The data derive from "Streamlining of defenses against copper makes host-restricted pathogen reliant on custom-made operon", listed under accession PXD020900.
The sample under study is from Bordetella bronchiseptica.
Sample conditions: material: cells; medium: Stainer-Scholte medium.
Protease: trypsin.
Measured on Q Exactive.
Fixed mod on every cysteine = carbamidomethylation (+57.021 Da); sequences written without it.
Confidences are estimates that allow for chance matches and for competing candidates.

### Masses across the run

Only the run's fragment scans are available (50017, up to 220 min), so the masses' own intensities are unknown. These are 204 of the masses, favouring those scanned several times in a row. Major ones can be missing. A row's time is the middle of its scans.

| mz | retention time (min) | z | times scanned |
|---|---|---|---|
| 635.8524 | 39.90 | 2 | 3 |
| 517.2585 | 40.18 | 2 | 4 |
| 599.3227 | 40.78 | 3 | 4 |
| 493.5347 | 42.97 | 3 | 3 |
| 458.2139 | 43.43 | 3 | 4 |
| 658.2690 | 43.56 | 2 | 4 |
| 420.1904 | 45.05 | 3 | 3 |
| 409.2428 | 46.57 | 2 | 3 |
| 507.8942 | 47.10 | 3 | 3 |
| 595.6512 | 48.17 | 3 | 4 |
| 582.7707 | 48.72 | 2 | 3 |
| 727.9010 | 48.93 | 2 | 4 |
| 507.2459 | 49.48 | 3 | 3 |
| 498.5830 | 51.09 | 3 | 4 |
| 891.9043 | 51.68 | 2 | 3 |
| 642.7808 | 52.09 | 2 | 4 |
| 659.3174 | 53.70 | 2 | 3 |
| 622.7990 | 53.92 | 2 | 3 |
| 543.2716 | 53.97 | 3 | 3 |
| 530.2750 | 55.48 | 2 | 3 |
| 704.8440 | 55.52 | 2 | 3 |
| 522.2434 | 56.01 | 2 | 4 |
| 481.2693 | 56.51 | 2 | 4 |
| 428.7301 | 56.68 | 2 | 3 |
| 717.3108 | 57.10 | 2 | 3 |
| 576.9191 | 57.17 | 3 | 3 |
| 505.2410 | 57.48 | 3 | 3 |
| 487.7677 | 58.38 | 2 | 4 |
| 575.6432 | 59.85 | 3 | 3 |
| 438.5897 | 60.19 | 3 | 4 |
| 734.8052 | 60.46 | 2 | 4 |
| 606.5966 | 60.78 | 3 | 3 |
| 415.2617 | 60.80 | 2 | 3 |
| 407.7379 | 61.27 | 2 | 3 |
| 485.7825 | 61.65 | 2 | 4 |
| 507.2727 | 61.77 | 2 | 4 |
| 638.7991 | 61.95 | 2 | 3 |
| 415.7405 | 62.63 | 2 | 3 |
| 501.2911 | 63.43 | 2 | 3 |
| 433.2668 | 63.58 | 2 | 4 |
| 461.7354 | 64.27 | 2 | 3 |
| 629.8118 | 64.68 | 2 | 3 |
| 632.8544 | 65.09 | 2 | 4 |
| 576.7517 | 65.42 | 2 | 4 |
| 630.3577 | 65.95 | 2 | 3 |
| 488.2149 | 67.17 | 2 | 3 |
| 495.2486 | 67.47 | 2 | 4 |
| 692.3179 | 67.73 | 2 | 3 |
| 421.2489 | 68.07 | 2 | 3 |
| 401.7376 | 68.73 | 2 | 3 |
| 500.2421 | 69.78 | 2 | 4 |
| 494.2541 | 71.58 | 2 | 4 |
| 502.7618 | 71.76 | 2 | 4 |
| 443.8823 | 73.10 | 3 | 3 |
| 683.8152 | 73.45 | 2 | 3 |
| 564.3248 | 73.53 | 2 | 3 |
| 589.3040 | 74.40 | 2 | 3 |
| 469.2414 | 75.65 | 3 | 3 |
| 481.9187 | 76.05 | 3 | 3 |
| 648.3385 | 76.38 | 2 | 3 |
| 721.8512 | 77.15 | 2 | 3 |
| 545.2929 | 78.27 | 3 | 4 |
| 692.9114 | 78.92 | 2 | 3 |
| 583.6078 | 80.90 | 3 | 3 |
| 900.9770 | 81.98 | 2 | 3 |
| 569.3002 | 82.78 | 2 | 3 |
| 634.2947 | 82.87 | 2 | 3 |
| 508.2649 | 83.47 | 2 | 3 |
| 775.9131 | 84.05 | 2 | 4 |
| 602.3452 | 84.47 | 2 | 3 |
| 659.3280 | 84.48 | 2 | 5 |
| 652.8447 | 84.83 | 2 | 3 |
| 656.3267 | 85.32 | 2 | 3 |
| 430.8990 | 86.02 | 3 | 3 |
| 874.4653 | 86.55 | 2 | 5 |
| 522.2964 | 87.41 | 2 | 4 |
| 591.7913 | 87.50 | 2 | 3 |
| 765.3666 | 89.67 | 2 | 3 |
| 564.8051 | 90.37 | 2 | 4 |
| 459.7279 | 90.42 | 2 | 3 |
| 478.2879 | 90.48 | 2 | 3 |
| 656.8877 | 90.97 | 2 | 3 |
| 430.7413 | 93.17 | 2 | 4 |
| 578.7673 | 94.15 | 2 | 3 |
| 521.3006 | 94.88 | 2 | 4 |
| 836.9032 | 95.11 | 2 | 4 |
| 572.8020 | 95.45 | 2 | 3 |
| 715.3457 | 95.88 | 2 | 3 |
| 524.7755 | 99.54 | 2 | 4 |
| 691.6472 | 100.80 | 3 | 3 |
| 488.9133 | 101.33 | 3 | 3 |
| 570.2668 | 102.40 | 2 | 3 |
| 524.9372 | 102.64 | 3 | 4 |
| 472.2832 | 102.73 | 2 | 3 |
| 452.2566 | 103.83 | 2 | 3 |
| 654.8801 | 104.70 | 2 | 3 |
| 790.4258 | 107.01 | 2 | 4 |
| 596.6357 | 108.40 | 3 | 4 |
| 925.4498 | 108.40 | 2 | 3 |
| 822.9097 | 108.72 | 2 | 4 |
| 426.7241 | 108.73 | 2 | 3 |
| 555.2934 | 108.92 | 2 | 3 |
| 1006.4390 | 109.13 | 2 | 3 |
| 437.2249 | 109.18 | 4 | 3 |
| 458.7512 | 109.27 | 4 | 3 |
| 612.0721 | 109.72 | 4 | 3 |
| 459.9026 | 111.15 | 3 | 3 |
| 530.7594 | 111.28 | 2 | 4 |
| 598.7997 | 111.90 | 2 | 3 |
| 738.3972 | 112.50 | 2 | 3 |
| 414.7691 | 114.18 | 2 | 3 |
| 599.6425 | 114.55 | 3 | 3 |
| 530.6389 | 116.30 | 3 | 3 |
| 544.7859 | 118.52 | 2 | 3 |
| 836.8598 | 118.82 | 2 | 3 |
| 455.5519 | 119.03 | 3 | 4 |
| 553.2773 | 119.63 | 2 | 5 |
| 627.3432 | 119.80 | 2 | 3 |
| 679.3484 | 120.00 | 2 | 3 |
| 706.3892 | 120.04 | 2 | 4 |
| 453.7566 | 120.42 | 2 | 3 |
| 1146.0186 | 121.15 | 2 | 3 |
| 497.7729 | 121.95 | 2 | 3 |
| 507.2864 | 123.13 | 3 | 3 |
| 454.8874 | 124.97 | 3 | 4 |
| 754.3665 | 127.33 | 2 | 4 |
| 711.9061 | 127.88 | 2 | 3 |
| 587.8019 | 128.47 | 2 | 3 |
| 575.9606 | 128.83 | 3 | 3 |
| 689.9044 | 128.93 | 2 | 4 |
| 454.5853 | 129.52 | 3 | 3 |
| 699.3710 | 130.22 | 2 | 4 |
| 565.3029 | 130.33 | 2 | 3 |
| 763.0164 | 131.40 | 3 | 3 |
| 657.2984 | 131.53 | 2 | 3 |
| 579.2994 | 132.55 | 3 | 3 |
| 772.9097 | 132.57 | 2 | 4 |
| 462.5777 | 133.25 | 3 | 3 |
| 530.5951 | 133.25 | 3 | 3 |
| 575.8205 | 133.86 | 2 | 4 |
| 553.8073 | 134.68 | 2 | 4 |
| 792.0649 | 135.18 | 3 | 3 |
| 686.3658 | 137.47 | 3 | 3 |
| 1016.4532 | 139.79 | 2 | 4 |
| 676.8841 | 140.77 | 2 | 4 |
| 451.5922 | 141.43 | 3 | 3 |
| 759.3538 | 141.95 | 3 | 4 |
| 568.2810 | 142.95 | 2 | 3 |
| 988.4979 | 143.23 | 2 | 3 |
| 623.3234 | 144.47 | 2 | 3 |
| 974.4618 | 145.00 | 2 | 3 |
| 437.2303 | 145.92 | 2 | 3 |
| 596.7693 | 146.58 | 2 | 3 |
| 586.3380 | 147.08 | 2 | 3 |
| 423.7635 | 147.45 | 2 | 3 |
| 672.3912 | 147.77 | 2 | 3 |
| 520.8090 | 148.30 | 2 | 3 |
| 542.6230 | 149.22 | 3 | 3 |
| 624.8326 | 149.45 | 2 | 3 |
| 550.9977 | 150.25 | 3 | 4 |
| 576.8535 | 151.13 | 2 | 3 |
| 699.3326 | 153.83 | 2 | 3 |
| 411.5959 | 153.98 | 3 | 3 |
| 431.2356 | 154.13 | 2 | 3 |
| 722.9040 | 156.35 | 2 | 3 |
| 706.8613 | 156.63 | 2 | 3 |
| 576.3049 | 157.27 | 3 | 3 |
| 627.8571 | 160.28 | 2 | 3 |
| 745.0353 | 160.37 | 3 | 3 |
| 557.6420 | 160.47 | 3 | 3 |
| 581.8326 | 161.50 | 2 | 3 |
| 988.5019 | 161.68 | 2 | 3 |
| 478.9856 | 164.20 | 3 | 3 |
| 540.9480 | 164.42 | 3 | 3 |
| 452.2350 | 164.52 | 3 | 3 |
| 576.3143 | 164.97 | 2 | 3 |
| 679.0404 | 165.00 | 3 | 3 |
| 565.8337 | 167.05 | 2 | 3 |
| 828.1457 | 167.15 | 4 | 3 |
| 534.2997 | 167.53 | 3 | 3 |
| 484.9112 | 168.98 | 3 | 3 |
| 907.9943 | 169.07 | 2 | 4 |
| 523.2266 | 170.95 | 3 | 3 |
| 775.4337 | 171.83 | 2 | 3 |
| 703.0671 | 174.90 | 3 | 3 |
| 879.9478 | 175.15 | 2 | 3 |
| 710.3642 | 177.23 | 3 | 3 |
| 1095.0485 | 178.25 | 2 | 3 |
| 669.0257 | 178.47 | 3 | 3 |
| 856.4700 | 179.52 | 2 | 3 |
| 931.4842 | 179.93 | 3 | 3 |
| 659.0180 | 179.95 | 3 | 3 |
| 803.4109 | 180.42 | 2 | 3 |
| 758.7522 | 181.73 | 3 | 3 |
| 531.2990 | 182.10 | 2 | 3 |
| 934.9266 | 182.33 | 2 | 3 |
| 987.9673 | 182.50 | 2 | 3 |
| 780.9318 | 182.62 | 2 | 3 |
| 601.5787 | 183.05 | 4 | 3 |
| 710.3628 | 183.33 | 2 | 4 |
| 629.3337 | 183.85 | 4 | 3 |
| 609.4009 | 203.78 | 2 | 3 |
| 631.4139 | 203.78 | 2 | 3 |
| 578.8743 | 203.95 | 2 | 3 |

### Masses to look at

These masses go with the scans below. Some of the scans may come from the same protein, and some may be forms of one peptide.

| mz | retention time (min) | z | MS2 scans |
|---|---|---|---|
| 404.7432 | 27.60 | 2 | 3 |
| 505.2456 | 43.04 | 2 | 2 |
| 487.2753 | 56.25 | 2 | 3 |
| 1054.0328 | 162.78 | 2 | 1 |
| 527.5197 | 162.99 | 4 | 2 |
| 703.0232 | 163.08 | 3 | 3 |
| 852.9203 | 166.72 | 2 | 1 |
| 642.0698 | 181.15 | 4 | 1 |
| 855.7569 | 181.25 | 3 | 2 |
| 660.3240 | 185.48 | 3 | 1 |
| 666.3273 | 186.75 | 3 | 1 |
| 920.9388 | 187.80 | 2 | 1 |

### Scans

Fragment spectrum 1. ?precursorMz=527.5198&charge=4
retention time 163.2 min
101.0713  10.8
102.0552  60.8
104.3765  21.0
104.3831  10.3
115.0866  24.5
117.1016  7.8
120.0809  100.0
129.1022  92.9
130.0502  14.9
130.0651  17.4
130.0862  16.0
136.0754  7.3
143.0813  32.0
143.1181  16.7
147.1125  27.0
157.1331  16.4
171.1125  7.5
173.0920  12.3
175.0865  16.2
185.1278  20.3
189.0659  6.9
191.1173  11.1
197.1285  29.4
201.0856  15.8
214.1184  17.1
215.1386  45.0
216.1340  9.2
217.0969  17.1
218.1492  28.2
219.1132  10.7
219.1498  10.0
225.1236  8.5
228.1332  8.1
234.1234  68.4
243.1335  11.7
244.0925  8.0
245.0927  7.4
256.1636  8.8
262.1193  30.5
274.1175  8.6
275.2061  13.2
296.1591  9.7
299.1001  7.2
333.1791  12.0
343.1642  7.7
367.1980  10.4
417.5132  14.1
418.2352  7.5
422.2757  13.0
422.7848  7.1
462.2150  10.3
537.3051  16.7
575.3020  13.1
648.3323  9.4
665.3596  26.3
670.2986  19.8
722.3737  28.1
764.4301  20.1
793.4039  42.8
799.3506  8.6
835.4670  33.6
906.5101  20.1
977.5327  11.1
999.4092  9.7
Peak assignments:
m/z 147.1125: y1
m/z 275.2061: y2
m/z 422.2757: y3
m/z 537.3051: y4
m/z 665.3596: y5
m/z 333.1791: y5^2
m/z 764.4301: y6
m/z 835.4670: y7
m/z 418.2352: y7^2
m/z 906.5101: y8
m/z 977.5327: y9
m/z 243.1335: b2
m/z 129.1022: y1-18
m/z 130.0862: y1-17
m/z 648.3323: y5-17
m/z 225.1236: b2-18
m/z 670.2986: b6-18
m/z 799.3506: b7-18
m/z 999.4092: b9-18
m/z 102.0552: a1
m/z 215.1386: a2
m/z 214.1184: int(AAA)
m/z 256.1636: int(LAA)
m/z 101.0713: immonium Q
m/z 120.0809: immonium F
Putative peptide: ELSKDDEAELAAAVQDFKK, 99%

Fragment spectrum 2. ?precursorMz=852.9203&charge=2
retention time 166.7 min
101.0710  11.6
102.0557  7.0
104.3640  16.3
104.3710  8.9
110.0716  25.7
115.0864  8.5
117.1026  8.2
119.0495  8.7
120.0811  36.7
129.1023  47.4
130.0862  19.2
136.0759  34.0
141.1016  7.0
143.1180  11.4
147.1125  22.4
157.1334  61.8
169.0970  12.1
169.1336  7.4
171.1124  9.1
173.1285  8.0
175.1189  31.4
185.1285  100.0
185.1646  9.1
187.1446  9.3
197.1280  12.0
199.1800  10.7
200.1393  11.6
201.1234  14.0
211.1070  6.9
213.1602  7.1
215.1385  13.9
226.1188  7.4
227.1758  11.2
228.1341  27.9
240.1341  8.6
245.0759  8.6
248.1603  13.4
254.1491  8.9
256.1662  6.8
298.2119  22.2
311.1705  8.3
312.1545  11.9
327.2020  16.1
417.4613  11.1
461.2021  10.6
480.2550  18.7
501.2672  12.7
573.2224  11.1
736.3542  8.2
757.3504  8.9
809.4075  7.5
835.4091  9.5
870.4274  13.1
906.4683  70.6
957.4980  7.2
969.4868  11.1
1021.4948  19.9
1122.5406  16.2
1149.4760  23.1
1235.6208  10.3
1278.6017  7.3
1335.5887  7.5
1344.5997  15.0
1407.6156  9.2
Peak assignments:
m/z 147.1125: y1
m/z 248.1603: y2
m/z 736.3542: y6
m/z 835.4091: y7
m/z 573.2224: b5
m/z 757.3504: b7
m/z 870.4274: b8
m/z 969.4868: b9
m/z 1344.5997: b12
m/z 129.1023: y1-18
m/z 130.0862: y1-17
m/z 102.0557: immonium E
m/z 136.0759: immonium Y
Putative peptide: DRGEDALIVYD[-18.0106]DLTK, 45%; else DRGEDALIVYDD[-18.0106]LTK, 40%
The fragments leave the site open.

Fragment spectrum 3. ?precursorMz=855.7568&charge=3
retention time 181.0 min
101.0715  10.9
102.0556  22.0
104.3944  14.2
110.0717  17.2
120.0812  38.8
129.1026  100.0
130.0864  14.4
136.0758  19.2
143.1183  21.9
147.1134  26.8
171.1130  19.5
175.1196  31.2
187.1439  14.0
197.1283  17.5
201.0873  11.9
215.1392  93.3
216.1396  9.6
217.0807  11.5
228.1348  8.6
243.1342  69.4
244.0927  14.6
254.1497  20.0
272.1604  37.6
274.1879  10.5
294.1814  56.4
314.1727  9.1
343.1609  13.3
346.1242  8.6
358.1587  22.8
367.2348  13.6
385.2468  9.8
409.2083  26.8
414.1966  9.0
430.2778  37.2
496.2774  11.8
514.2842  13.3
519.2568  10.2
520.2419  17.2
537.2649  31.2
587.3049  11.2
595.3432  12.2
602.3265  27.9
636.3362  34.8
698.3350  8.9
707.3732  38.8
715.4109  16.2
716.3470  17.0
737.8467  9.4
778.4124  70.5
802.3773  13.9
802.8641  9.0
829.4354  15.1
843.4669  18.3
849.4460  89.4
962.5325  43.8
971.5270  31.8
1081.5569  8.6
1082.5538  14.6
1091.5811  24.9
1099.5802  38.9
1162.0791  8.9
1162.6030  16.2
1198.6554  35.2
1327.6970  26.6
Peak assignments:
m/z 147.1134: y1
m/z 294.1814: y2
m/z 409.2083: y3
m/z 537.2649: y4
m/z 636.3362: y5
m/z 707.3732: y6
m/z 778.4124: y7
m/z 849.4460: y8
m/z 962.5325: y9
m/z 1091.5811: y10
m/z 1162.6030: y11
m/z 1162.0791: y21^2
m/z 243.1342: b2
m/z 358.1587: b3
m/z 587.3049: b5
m/z 716.3470: b6
m/z 829.4354: b7
m/z 737.8467: b13^2
m/z 802.3773: b14^2
m/z 129.1026: y1-18
m/z 130.0864: y1-17
m/z 519.2568: y4-18
m/z 520.2419: y4-17
m/z 698.3350: b6-18
m/z 215.1392: a2
m/z 201.0873: int(EA)
m/z 217.0807: int(DT)
m/z 228.1348: int(VQ)
m/z 244.0927: int(QD)
m/z 314.1727: int(AEL)
m/z 343.1609: int(VQD)
m/z 346.1242: int(EDT)
m/z 414.1966: int(AVQD)
m/z 101.0715: immonium Q
m/z 102.0556: immonium E
m/z 120.0812: immonium F
Putative peptide: IEDTKELSKDDEAELAAAVQDFK, 99%
Probable second peptide in the scan: GLTLEVQQQLGDGVVR [z=2] - b2 171.1130, y1 175.1196, b3 272.1604, y2 274.1879, b4 385.2468, y4 430.2778, b5 514.2842, y6 602.3265, y7 715.4109, y8 843.4669, y9 971.5270, y10 1099.5802, y11 1198.6554, y12 1327.6970

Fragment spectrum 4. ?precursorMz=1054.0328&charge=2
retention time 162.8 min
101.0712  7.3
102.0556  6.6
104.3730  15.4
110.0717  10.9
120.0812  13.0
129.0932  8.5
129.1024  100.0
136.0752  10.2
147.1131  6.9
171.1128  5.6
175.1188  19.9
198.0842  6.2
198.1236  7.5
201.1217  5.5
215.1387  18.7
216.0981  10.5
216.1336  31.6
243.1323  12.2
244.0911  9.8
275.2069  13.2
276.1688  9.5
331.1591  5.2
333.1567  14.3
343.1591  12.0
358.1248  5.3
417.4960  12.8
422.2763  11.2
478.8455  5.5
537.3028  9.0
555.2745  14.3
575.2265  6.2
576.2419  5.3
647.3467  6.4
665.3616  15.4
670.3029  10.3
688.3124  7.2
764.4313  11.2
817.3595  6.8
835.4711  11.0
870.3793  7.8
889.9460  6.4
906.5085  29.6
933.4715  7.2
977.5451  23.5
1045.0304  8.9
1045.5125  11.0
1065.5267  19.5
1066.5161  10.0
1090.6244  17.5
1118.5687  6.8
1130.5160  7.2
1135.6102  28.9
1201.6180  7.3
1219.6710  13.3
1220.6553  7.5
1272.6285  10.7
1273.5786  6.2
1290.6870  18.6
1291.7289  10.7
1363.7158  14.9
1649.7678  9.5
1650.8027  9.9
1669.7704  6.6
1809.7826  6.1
Same neutral mass as scan 1, in a different charge state and at about the same time. The peaks in common include that scan's y2, y3, y4, y5, y6, y7, y8 and y9.
Peak assignments:
m/z 147.1131: y1
m/z 275.2069: y2
m/z 422.2763: y3
m/z 537.3028: y4
m/z 665.3616: y5
m/z 764.4313: y6
m/z 835.4711: y7
m/z 906.5085: y8
m/z 977.5451: y9
m/z 1090.6244: y10
m/z 1219.6710: y11
m/z 1290.6870: y12
m/z 243.1323: b2
m/z 688.3124: b6
m/z 817.3595: b7
m/z 1130.5160: b10
m/z 129.1024: y1-18
m/z 647.3467: y5-18
m/z 555.2745: b5-18
m/z 670.3029: b6-18
m/z 870.3793: b8-18
m/z 102.0556: a1
m/z 215.1387: a2
m/z 1045.0304: p-18^2
m/z 1045.5125: p-17^2
m/z 331.1591: int(SKD)
m/z 343.1591: int(VQD)
m/z 101.0712: immonium Q
m/z 120.0812: immonium F
Putative peptide: ELSKDDEAELAAAVQDFKK, 99%

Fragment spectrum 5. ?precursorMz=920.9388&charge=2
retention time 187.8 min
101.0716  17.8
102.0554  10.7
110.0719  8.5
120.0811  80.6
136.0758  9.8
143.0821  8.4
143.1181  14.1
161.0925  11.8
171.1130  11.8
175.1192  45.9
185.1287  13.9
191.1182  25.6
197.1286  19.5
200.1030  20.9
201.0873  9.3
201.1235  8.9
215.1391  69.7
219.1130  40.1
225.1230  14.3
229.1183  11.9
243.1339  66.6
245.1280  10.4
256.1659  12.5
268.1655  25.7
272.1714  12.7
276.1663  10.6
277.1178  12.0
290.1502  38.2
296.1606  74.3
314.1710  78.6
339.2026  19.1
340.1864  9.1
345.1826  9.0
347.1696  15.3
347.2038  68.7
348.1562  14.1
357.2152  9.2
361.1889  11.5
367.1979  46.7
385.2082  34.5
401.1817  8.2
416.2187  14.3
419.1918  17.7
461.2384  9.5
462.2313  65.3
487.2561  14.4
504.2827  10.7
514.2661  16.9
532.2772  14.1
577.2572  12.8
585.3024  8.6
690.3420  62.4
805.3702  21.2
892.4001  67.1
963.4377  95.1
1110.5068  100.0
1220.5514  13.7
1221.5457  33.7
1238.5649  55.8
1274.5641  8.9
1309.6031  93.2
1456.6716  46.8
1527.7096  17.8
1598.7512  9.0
Peak assignments:
m/z 175.1192: y1
m/z 276.1663: y2
m/z 347.2038: y3
m/z 462.2313: y4
m/z 577.2572: y5
m/z 690.3420: y6
m/z 805.3702: y7
m/z 892.4001: y8
m/z 963.4377: y9
m/z 1110.5068: y10
m/z 1238.5649: y11
m/z 1309.6031: y12
m/z 1456.6716: y13
m/z 1527.7096: y14
m/z 1598.7512: y15
m/z 243.1339: b2
m/z 314.1710: b3
m/z 385.2082: b4
m/z 532.2772: b5
m/z 1220.5514: y11-18
m/z 1221.5457: y11-17
m/z 225.1230: b2-18
m/z 296.1606: b3-18
m/z 367.1979: b4-18
m/z 514.2661: b5-18
m/z 585.3024: b6-18
m/z 102.0554: a1
m/z 215.1391: a2
m/z 357.2152: a4
m/z 504.2827: a5
m/z 143.0821: int(AA)
m/z 185.1287: int(LA)
m/z 191.1182: int(AF-28)
m/z 200.1030: int(AQ)
m/z 201.1235: int(DL-28)
m/z 219.1130: int(AF)
m/z 229.1183: int(DL)
m/z 256.1659: int(LAA)
m/z 290.1502: int(AAF)
m/z 347.1696: int(FAQ)
m/z 361.1889: int(AAFA)
m/z 101.0716: immonium Q
m/z 120.0811: immonium F
Putative peptide: ELAAFAQFASDLDDATR, 99%

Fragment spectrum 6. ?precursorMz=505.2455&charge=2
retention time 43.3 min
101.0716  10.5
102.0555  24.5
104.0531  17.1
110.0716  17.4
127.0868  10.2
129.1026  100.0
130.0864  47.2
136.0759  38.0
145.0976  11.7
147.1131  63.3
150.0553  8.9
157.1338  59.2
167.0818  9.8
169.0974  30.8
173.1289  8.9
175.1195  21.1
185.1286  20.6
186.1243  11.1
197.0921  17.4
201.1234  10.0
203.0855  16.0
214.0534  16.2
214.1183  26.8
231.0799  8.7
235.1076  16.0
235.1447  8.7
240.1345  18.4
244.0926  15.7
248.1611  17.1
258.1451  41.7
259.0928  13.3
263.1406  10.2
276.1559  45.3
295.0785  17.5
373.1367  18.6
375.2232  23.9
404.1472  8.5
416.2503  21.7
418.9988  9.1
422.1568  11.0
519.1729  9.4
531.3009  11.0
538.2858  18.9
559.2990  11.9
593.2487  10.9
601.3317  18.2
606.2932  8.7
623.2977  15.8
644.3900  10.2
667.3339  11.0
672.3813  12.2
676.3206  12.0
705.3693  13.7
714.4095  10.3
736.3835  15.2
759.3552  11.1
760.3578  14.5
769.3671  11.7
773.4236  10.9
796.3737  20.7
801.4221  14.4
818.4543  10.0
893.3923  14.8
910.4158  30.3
Peak assignments:
m/z 147.1131: y1
m/z 276.1559: y2
m/z 375.2232: y3
m/z 538.2858: y4
m/z 667.3339: y5
m/z 796.3737: y6
m/z 910.4158: y7
m/z 214.1183: b2
m/z 129.1026: y1-18
m/z 130.0864: y1-17
m/z 258.1451: y2-18
m/z 893.3923: y7-17
m/z 197.0921: b2-17
m/z 186.1243: a2
m/z 373.1367: int(NEE)
m/z 404.1472: int(EEY-18)
m/z 422.1568: int(EEY)
m/z 102.0555: immonium E
m/z 136.0759: immonium Y
Putative peptide: VNEEYVEK, 99%

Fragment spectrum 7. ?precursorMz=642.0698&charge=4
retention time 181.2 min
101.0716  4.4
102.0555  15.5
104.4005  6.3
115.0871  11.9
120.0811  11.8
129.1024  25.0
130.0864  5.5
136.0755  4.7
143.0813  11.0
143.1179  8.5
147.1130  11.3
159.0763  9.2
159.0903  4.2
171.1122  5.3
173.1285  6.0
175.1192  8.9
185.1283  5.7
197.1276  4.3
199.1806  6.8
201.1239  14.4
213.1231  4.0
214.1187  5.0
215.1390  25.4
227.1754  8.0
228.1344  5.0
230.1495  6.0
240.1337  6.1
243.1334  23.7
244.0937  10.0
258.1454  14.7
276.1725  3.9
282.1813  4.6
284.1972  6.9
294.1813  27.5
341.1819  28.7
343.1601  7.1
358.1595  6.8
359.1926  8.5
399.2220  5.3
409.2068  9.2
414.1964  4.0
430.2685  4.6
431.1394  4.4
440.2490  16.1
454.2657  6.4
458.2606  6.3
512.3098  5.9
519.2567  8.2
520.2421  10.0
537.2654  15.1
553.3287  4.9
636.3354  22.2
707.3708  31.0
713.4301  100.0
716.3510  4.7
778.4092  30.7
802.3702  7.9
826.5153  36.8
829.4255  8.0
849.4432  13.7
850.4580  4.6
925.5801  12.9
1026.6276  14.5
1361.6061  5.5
Same neutral mass as scan 3, at another charge and at about the same time. The peaks in common include scan 3's y1, y2, y3, y4, y5, y6, y7 and y8.
Peak assignments:
m/z 147.1130: y1
m/z 294.1813: y2
m/z 409.2068: y3
m/z 537.2654: y4
m/z 636.3354: y5
m/z 707.3708: y6
m/z 778.4092: y7
m/z 849.4432: y8
m/z 243.1334: b2
m/z 358.1595: b3
m/z 716.3510: b6
m/z 829.4255: b7
m/z 802.3702: b14^2
m/z 129.1024: y1-18
m/z 130.0864: y1-17
m/z 276.1725: y2-18
m/z 519.2567: y4-18
m/z 520.2421: y4-17
m/z 215.1390: a2
m/z 214.1187: int(AAA)
m/z 343.1601: int(VQD)
m/z 414.1964: int(AVQD)
m/z 431.1394: int(DDEA)
m/z 101.0716: immonium Q
m/z 102.0555: immonium E
m/z 120.0811: immonium F
Putative peptide: IEDTKELSKDDEAELAAAVQDFK, 99%
Probable second peptide in the scan: TGVTVLPGSLLAR [z=2] - b2 159.0763, y1 175.1192, b3 258.1454, b4 359.1926, b5 458.2606, y7 713.4301, y8 826.5153, y9 925.5801, y10 1026.6276

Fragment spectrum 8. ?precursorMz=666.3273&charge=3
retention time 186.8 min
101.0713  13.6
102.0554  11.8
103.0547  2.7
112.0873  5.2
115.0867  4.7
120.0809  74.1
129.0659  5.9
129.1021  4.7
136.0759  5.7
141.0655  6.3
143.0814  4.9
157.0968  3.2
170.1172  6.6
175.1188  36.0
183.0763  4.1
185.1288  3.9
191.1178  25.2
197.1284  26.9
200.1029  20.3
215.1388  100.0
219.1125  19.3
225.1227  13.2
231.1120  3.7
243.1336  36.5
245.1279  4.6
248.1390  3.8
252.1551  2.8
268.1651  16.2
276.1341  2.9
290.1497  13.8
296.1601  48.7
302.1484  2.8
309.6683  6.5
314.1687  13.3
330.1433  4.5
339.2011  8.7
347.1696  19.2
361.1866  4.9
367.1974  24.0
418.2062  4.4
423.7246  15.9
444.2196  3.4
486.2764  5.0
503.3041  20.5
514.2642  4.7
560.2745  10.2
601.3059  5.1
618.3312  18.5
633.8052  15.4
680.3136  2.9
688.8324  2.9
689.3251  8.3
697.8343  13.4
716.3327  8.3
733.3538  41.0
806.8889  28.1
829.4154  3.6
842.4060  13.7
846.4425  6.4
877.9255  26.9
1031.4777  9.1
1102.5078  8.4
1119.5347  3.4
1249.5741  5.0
Against scan 5, the neutral mass is about 156.10 Da heavier. Recurring here: scan 5's b2, b3 and y1. Shifted by that mass: scan 5's y3 to 503.3041 (y4 here), y4 to 618.3312 (y5 here), y5 to 733.3538 (y6 here), y6 to 846.4425 (y7 here), y9 to 1119.5347 (y10 here).
Peak assignments:
m/z 175.1188: y1
m/z 503.3041: y4
m/z 252.1551: y4^2
m/z 618.3312: y5
m/z 309.6683: y5^2
m/z 733.3538: y6
m/z 846.4425: y7
m/z 423.7246: y7^2
m/z 1119.5347: y10
m/z 560.2745: y10^2
m/z 633.8052: y11^2
m/z 697.8343: y12^2
m/z 806.8889: y14^2
m/z 842.4060: y15^2
m/z 877.9255: y16^2
m/z 243.1336: b2
m/z 314.1687: b3
m/z 486.2764: y4-17
m/z 601.3059: y5-17
m/z 716.3327: y6-17
m/z 829.4154: y7-17
m/z 1031.4777: y9-17
m/z 1102.5078: y10-17
m/z 1249.5741: y11-17
m/z 688.8324: y12-18^2
m/z 689.3251: y12-17^2
m/z 225.1227: b2-18
m/z 296.1601: b3-18
m/z 367.1974: b4-18
m/z 514.2642: b5-18
m/z 102.0554: a1
m/z 215.1388: a2
m/z 115.0867: int(AA-28)
m/z 143.0814: int(AA)
m/z 185.1288: int(LA)
m/z 191.1178: int(AF-28)
m/z 200.1029: int(AQ)
m/z 219.1125: int(AF)
m/z 248.1390: int(QF-28)
m/z 276.1341: int(QF)
m/z 290.1497: int(AAF)
m/z 347.1696: int(FAQ)
m/z 361.1866: int(AAFA)
m/z 418.2062: int(AFAQ)
m/z 444.2196: int(DATR)
m/z 101.0713: immonium Q
m/z 112.0873: immonium R-17
m/z 120.0809: immonium F
Putative peptide: ELAAFAQFASDLDDATRR, 99%

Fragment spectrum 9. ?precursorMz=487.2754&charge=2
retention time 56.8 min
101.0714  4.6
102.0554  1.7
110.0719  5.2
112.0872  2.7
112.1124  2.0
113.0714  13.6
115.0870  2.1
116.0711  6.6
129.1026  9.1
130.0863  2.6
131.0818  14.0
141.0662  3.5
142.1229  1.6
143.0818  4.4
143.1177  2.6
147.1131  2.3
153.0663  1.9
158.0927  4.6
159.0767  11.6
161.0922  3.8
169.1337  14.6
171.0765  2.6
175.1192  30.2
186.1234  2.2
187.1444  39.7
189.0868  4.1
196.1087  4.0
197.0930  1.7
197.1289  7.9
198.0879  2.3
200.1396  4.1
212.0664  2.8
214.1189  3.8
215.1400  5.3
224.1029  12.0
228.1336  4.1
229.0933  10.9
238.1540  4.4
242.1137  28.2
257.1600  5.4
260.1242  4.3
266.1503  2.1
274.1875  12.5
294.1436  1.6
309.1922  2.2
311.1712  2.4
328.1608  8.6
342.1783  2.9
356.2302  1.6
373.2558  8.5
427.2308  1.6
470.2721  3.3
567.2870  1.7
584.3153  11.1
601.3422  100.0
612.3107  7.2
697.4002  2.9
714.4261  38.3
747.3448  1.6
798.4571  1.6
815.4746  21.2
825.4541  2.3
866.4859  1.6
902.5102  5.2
Peak assignments:
m/z 175.1192: y1
m/z 274.1875: y2
m/z 373.2558: y3
m/z 601.3422: y5
m/z 714.4261: y6
m/z 815.4746: y7
m/z 902.5102: y8
m/z 159.0767: b2
m/z 260.1242: b3
m/z 158.0927: y1-17
m/z 257.1600: y2-17
m/z 356.2302: y3-17
m/z 470.2721: y4-17
m/z 584.3153: y5-17
m/z 697.4002: y6-17
m/z 141.0662: b2-18
m/z 242.1137: b3-18
m/z 131.0818: a2
m/z 161.0922: int(ST-28)
m/z 171.0765: int(ST-18)
m/z 186.1234: int(NV-28)
m/z 187.1444: int(TI-28)
m/z 189.0868: int(ST)
m/z 197.1289: int(TI-18)
m/z 200.1396: int(IN-28)
m/z 214.1189: int(NV)
m/z 215.1400: int(TI)
m/z 228.1336: int(IN)
m/z 229.0933: int(NN)
m/z 328.1608: int(NNV)
m/z 342.1783: int(INN)
m/z 427.2308: int(NNVV)
m/z 112.0872: immonium R-17
Putative peptide: ASTINNVVR, 99%

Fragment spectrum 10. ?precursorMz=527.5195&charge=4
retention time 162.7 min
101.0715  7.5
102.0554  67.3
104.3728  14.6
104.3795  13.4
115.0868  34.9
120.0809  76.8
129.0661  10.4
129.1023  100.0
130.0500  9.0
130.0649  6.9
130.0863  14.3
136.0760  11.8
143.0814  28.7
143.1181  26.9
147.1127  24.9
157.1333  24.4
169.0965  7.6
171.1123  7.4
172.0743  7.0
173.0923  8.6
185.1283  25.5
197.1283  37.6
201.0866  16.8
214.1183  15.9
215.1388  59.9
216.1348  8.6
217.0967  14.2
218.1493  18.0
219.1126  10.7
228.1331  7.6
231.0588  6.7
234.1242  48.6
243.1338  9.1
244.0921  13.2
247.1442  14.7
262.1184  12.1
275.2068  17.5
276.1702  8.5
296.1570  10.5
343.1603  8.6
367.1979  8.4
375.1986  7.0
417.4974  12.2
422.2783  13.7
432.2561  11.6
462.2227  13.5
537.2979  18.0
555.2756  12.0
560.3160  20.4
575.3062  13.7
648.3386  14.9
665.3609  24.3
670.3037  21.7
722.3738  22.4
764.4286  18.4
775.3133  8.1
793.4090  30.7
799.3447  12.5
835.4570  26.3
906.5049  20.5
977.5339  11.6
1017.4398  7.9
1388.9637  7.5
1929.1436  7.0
The same precursor as scan 1. Recurring here: scan 1's y2, y3, y4, y5, y6, y7, y8 and y9.
Peak assignments:
m/z 147.1127: y1
m/z 275.2068: y2
m/z 422.2783: y3
m/z 537.2979: y4
m/z 665.3609: y5
m/z 764.4286: y6
m/z 835.4570: y7
m/z 906.5049: y8
m/z 977.5339: y9
m/z 243.1338: b2
m/z 1017.4398: b9
m/z 129.1023: y1-18
m/z 130.0863: y1-17
m/z 648.3386: y5-17
m/z 555.2756: b5-18
m/z 670.3037: b6-18
m/z 799.3447: b7-18
m/z 102.0554: a1
m/z 215.1388: a2
m/z 214.1183: int(AAA)
m/z 343.1603: int(VQD)
m/z 101.0715: immonium Q
m/z 120.0809: immonium F
Putative peptide: ELSKDDEAELAAAVQDFKK, 99%

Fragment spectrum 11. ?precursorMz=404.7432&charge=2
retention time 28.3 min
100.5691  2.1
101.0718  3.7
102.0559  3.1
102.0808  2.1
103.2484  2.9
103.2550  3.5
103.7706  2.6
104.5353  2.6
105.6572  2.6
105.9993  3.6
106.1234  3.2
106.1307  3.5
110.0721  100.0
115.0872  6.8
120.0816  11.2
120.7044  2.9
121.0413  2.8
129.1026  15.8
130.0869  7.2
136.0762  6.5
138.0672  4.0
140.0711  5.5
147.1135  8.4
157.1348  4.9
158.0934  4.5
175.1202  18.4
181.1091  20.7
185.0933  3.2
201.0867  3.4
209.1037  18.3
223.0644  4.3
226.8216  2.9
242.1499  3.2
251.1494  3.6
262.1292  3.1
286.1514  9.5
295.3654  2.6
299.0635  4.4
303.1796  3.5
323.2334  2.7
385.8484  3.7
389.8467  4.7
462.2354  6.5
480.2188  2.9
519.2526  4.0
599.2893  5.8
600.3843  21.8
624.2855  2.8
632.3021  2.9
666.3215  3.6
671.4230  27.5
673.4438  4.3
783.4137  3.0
Peak assignments:
m/z 175.1202: y1
m/z 303.1796: y2
m/z 600.3843: y5
m/z 671.4230: y6
m/z 209.1037: b2
m/z 158.0934: y1-17
m/z 286.1514: y2-17
m/z 262.1292: b3-18
m/z 181.1091: a2
m/z 242.1499: int(IQ)
m/z 101.0718: immonium Q
m/z 110.0721: immonium H
Putative peptide: HAALIQR, 85%; else something else, 15%

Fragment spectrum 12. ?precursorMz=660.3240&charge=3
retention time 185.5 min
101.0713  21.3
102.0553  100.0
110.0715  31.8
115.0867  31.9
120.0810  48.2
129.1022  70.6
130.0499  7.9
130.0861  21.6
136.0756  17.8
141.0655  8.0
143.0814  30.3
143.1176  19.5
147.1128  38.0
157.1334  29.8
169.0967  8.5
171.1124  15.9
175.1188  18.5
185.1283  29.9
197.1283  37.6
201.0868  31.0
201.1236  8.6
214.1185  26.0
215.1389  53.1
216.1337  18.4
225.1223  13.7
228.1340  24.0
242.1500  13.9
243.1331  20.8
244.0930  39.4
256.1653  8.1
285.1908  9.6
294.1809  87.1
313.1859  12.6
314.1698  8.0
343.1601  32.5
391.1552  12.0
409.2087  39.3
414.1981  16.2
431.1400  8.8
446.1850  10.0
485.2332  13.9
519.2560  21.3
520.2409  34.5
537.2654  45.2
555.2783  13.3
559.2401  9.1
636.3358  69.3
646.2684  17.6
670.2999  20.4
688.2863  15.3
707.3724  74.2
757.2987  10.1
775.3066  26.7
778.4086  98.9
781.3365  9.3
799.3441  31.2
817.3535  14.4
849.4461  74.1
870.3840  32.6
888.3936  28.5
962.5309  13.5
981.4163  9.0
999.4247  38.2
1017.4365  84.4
Against scan 10, the neutral mass is about 128.10 Da lighter. Recurring here: scan 10's b2, b9 and y1. Shifted by that mass: that scan's y3 to 294.1809 (y2 here), y4 to 409.2087 (y3 here), y5 to 537.2654 (y4 here), y6 to 636.3358 (y5 here), y7 to 707.3724 (y6 here).
Peak assignments:
m/z 147.1128: y1
m/z 294.1809: y2
m/z 409.2087: y3
m/z 537.2654: y4
m/z 636.3358: y5
m/z 707.3724: y6
m/z 778.4086: y7
m/z 849.4461: y8
m/z 962.5309: y9
m/z 243.1331: b2
m/z 817.3535: b7
m/z 888.3936: b8
m/z 1017.4365: b9
m/z 129.1022: y1-18
m/z 130.0861: y1-17
m/z 519.2560: y4-18
m/z 520.2409: y4-17
m/z 225.1223: b2-18
m/z 555.2783: b5-18
m/z 670.2999: b6-18
m/z 799.3441: b7-18
m/z 870.3840: b8-18
m/z 999.4247: b9-18
m/z 102.0553: a1
m/z 215.1389: a2
m/z 115.0867: int(AA-28)
m/z 143.0814: int(AA)
m/z 143.1176: int(AV-28)
m/z 157.1334: int(LA-28)
m/z 171.1124: int(AV)
m/z 185.1283: int(LA)
m/z 201.0868: int(EA)
m/z 201.1236: int(LS)
m/z 214.1185: int(AAA)
m/z 216.1337: int(SK)
m/z 228.1340: int(VQ)
m/z 242.1500: int(AAV)
m/z 244.0930: int(QD)
m/z 256.1653: int(LAA)
m/z 313.1859: int(AAAV)
m/z 314.1698: int(AEL)
m/z 343.1601: int(VQD)
m/z 414.1981: int(AVQD)
m/z 431.1400: int(DDEA)
m/z 446.1850: int(SKDD)
m/z 101.0713: immonium Q
m/z 120.0810: immonium F
Putative peptide: ELSKDDEAELAAAVQDFK, 99%

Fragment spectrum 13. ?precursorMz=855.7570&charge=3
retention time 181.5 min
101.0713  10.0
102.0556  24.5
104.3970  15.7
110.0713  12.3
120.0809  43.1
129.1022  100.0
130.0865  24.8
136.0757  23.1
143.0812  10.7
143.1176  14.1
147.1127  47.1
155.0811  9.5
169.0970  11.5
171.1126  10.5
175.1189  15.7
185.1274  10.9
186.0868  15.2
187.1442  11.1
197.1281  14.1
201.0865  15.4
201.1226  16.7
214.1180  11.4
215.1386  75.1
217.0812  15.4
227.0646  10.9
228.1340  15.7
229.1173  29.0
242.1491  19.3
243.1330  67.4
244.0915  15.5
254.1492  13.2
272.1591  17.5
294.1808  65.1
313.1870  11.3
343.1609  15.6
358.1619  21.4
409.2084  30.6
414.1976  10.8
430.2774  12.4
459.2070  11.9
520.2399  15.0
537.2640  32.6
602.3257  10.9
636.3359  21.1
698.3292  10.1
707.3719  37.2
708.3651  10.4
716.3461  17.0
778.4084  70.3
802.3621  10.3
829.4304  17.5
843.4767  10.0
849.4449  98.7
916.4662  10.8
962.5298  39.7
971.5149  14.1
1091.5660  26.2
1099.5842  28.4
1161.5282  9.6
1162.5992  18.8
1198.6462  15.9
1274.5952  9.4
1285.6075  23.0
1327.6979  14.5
The same precursor as scan 3. The peaks in common include scan 3's y4, y5, y6, y7, y8, y9, y10 and y11.
Peak assignments:
m/z 147.1127: y1
m/z 294.1808: y2
m/z 409.2084: y3
m/z 537.2640: y4
m/z 636.3359: y5
m/z 707.3719: y6
m/z 778.4084: y7
m/z 849.4449: y8
m/z 962.5298: y9
m/z 1091.5660: y10
m/z 1162.5992: y11
m/z 243.1330: b2
m/z 358.1619: b3
m/z 459.2070: b4
m/z 716.3461: b6
m/z 829.4304: b7
m/z 916.4662: b8
m/z 1274.5952: b11
m/z 802.3621: b14^2
m/z 129.1022: y1-18
m/z 130.0865: y1-17
m/z 520.2399: y4-17
m/z 698.3292: b6-18
m/z 215.1386: a2
m/z 143.0812: int(AA)
m/z 143.1176: int(AV-28)
m/z 171.1126: int(AV)
m/z 185.1274: int(LA)
m/z 201.0865: int(EA)
m/z 201.1226: int(LS)
m/z 214.1180: int(AAA)
m/z 217.0812: int(DT)
m/z 228.1340: int(VQ)
m/z 242.1491: int(AAV)
m/z 244.0915: int(QD)
m/z 313.1870: int(AAAV)
m/z 343.1609: int(VQD)
m/z 414.1976: int(AVQD)
m/z 101.0713: immonium Q
m/z 102.0556: immonium E
m/z 120.0809: immonium F
Putative peptide: IEDTKELSKDDEAELAAAVQDFK, 99%

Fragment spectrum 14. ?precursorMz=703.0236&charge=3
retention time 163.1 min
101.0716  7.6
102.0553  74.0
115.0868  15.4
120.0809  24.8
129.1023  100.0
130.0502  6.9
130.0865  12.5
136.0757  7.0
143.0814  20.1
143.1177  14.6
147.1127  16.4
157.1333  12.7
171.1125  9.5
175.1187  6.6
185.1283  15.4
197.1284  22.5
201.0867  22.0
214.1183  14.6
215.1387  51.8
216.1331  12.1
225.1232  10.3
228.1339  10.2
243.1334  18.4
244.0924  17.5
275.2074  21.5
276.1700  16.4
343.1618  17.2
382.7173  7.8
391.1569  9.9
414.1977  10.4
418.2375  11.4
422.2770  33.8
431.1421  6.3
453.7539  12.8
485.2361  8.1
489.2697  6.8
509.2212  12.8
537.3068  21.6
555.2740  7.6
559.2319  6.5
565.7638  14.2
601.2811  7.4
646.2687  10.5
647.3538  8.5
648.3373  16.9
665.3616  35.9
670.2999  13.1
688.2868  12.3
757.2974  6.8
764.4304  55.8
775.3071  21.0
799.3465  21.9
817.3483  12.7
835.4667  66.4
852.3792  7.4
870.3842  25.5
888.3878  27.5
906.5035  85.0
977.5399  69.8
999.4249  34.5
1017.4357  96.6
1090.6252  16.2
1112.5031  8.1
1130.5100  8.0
The same neutral mass as scan 10, at another charge and at about the same time. Shared peaks include scan 10's y2, y3, y4, y5, y6, y7, y8 and y9.
Peak assignments:
m/z 147.1127: y1
m/z 275.2074: y2
m/z 422.2770: y3
m/z 537.3068: y4
m/z 665.3616: y5
m/z 764.4304: y6
m/z 382.7173: y6^2
m/z 835.4667: y7
m/z 418.2375: y7^2
m/z 906.5035: y8
m/z 453.7539: y8^2
m/z 977.5399: y9
m/z 489.2697: y9^2
m/z 1090.6252: y10
m/z 243.1334: b2
m/z 817.3483: b7
m/z 888.3878: b8
m/z 1017.4357: b9
m/z 509.2212: b9^2
m/z 1130.5100: b10
m/z 565.7638: b10^2
m/z 601.2811: b11^2
m/z 129.1023: y1-18
m/z 130.0865: y1-17
m/z 647.3538: y5-18
m/z 648.3373: y5-17
m/z 225.1232: b2-18
m/z 555.2740: b5-18
m/z 670.2999: b6-18
m/z 799.3465: b7-18
m/z 870.3842: b8-18
m/z 999.4249: b9-18
m/z 1112.5031: b10-18
m/z 102.0553: a1
m/z 215.1387: a2
m/z 115.0868: int(AA-28)
m/z 143.0814: int(AA)
m/z 143.1177: int(AV-28)
m/z 157.1333: int(LA-28)
m/z 171.1125: int(AV)
m/z 185.1283: int(LA)
m/z 201.0867: int(EA)
m/z 214.1183: int(AAA)
m/z 216.1331: int(SK)
m/z 228.1339: int(VQ)
m/z 244.0924: int(QD)
m/z 276.1700: int(FK)
m/z 343.1618: int(VQD)
m/z 414.1977: int(AVQD)
m/z 431.1421: int(DDEA)
m/z 101.0716: immonium Q
m/z 120.0809: immonium F
Putative peptide: ELSKDDEAELAAAVQDFKK, 99%

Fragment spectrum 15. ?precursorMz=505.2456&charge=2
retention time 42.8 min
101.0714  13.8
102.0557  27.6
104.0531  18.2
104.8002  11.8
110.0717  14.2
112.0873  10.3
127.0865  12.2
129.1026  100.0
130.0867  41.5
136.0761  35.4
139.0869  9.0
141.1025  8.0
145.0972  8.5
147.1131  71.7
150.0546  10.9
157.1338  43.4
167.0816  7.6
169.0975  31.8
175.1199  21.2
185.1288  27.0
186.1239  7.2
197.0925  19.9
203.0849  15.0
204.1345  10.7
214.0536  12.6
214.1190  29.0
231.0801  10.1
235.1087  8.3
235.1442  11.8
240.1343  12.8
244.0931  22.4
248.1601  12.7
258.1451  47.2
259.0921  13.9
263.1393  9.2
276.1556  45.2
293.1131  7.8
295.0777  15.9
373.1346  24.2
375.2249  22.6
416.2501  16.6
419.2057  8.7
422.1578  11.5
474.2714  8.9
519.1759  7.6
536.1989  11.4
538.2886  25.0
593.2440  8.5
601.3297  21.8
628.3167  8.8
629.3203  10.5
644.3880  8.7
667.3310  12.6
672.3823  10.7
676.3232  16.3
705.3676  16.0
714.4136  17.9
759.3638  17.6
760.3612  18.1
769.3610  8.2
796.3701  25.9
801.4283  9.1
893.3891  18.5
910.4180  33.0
Same precursor as scan 6. Shared peaks include scan 6's b2, y1, y2, y3, y4, y5, y6 and y7.
Peak assignments:
m/z 147.1131: y1
m/z 276.1556: y2
m/z 375.2249: y3
m/z 538.2886: y4
m/z 667.3310: y5
m/z 796.3701: y6
m/z 910.4180: y7
m/z 214.1190: b2
m/z 129.1026: y1-18
m/z 130.0867: y1-17
m/z 258.1451: y2-18
m/z 893.3891: y7-17
m/z 197.0925: b2-17
m/z 186.1239: a2
m/z 373.1346: int(NEE)
m/z 422.1578: int(EEY)
m/z 536.1989: int(NEEY)
m/z 102.0557: immonium E
m/z 136.0761: immonium Y
Putative peptide: VNEEYVEK, 99%

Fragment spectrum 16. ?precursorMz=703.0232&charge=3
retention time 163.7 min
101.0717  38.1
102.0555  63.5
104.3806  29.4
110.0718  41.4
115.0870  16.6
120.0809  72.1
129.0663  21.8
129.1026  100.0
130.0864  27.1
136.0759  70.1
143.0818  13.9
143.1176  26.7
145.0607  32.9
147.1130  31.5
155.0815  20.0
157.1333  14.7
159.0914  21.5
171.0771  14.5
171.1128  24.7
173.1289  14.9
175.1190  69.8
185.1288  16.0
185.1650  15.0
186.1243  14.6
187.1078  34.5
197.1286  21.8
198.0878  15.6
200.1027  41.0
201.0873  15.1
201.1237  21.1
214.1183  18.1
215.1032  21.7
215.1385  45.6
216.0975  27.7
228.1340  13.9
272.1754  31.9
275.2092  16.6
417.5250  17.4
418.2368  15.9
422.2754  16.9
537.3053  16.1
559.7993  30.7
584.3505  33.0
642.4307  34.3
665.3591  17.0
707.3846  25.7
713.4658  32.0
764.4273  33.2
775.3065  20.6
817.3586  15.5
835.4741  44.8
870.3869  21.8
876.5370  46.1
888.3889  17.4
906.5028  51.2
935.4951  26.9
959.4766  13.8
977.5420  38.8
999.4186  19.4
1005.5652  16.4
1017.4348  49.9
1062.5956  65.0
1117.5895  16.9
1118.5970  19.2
The same neutral mass as scan 10, in a different charge state. Shared peaks include that scan's y2, y3, y4, y5, y6, y7, y8 and y9.
Peak assignments:
m/z 147.1130: y1
m/z 275.2092: y2
m/z 422.2754: y3
m/z 537.3053: y4
m/z 665.3591: y5
m/z 764.4273: y6
m/z 835.4741: y7
m/z 418.2368: y7^2
m/z 906.5028: y8
m/z 977.5420: y9
m/z 817.3586: b7
m/z 888.3889: b8
m/z 1017.4348: b9
m/z 129.1026: y1-18
m/z 130.0864: y1-17
m/z 870.3869: b8-18
m/z 999.4186: b9-18
m/z 102.0555: a1
m/z 215.1385: a2
m/z 214.1183: int(AAA)
m/z 101.0717: immonium Q
m/z 120.0809: immonium F
Putative peptide: ELSKDDEAELAAAVQDFKK, 99%

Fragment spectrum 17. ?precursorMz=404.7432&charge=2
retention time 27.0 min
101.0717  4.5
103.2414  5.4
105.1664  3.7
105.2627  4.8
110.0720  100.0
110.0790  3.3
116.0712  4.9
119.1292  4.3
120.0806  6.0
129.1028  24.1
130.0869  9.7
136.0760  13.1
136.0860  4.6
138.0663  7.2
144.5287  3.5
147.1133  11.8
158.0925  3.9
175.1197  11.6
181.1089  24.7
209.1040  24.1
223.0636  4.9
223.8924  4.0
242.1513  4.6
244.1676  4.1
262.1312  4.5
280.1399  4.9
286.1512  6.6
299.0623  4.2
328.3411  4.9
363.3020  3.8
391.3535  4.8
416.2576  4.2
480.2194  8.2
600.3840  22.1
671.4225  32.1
Same precursor as scan 11. Recurring here: that scan's b2, y1, y5 and y6.
Peak assignments:
m/z 175.1197: y1
m/z 416.2576: y3
m/z 600.3840: y5
m/z 671.4225: y6
m/z 209.1040: b2
m/z 280.1399: b3
m/z 158.0925: y1-17
m/z 286.1512: y2-17
m/z 262.1312: b3-18
m/z 181.1089: a2
m/z 242.1513: int(IQ)
m/z 101.0717: immonium Q
m/z 110.0720: immonium H
Putative peptide: HAALIQR, 95%

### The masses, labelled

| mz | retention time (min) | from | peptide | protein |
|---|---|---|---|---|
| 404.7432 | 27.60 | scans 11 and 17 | HAALIQR | atpA |
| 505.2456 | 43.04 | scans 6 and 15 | VNEEYVEK | atpA |
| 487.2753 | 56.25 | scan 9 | ASTINNVVR | atpA |
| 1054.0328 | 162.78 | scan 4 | ELSKDDEAELAAAVQDFKK | atpA |
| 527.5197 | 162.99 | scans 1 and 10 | ELSKDDEAELAAAVQDFKK | atpA |
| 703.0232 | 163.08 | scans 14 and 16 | ELSKDDEAELAAAVQDFKK | atpA |
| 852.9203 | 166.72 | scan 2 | DRGEDALIVYD[-18.0106]DLTK (site uncertain) | atpA |
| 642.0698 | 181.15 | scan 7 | IEDTKELSKDDEAELAAAVQDFK | atpA |
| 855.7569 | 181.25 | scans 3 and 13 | IEDTKELSKDDEAELAAAVQDFK | atpA |
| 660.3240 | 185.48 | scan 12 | ELSKDDEAELAAAVQDFK | atpA |
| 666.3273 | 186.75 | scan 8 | ELAAFAQFASDLDDATRR | atpA |
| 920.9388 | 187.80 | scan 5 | ELAAFAQFASDLDDATR | atpA |

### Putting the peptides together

- Scans 1, 2, 3, 4, 5, 6, 7, 8, 9, 10, 11, 12, 13, 14, 15, 16 and 17: 9 peptides of ATP synthase subunit alpha (atpA, Q7WEM7). These scans cover residues 202-210, 251-265, 304-311, 402-419 and 479-509 of its 513 residues.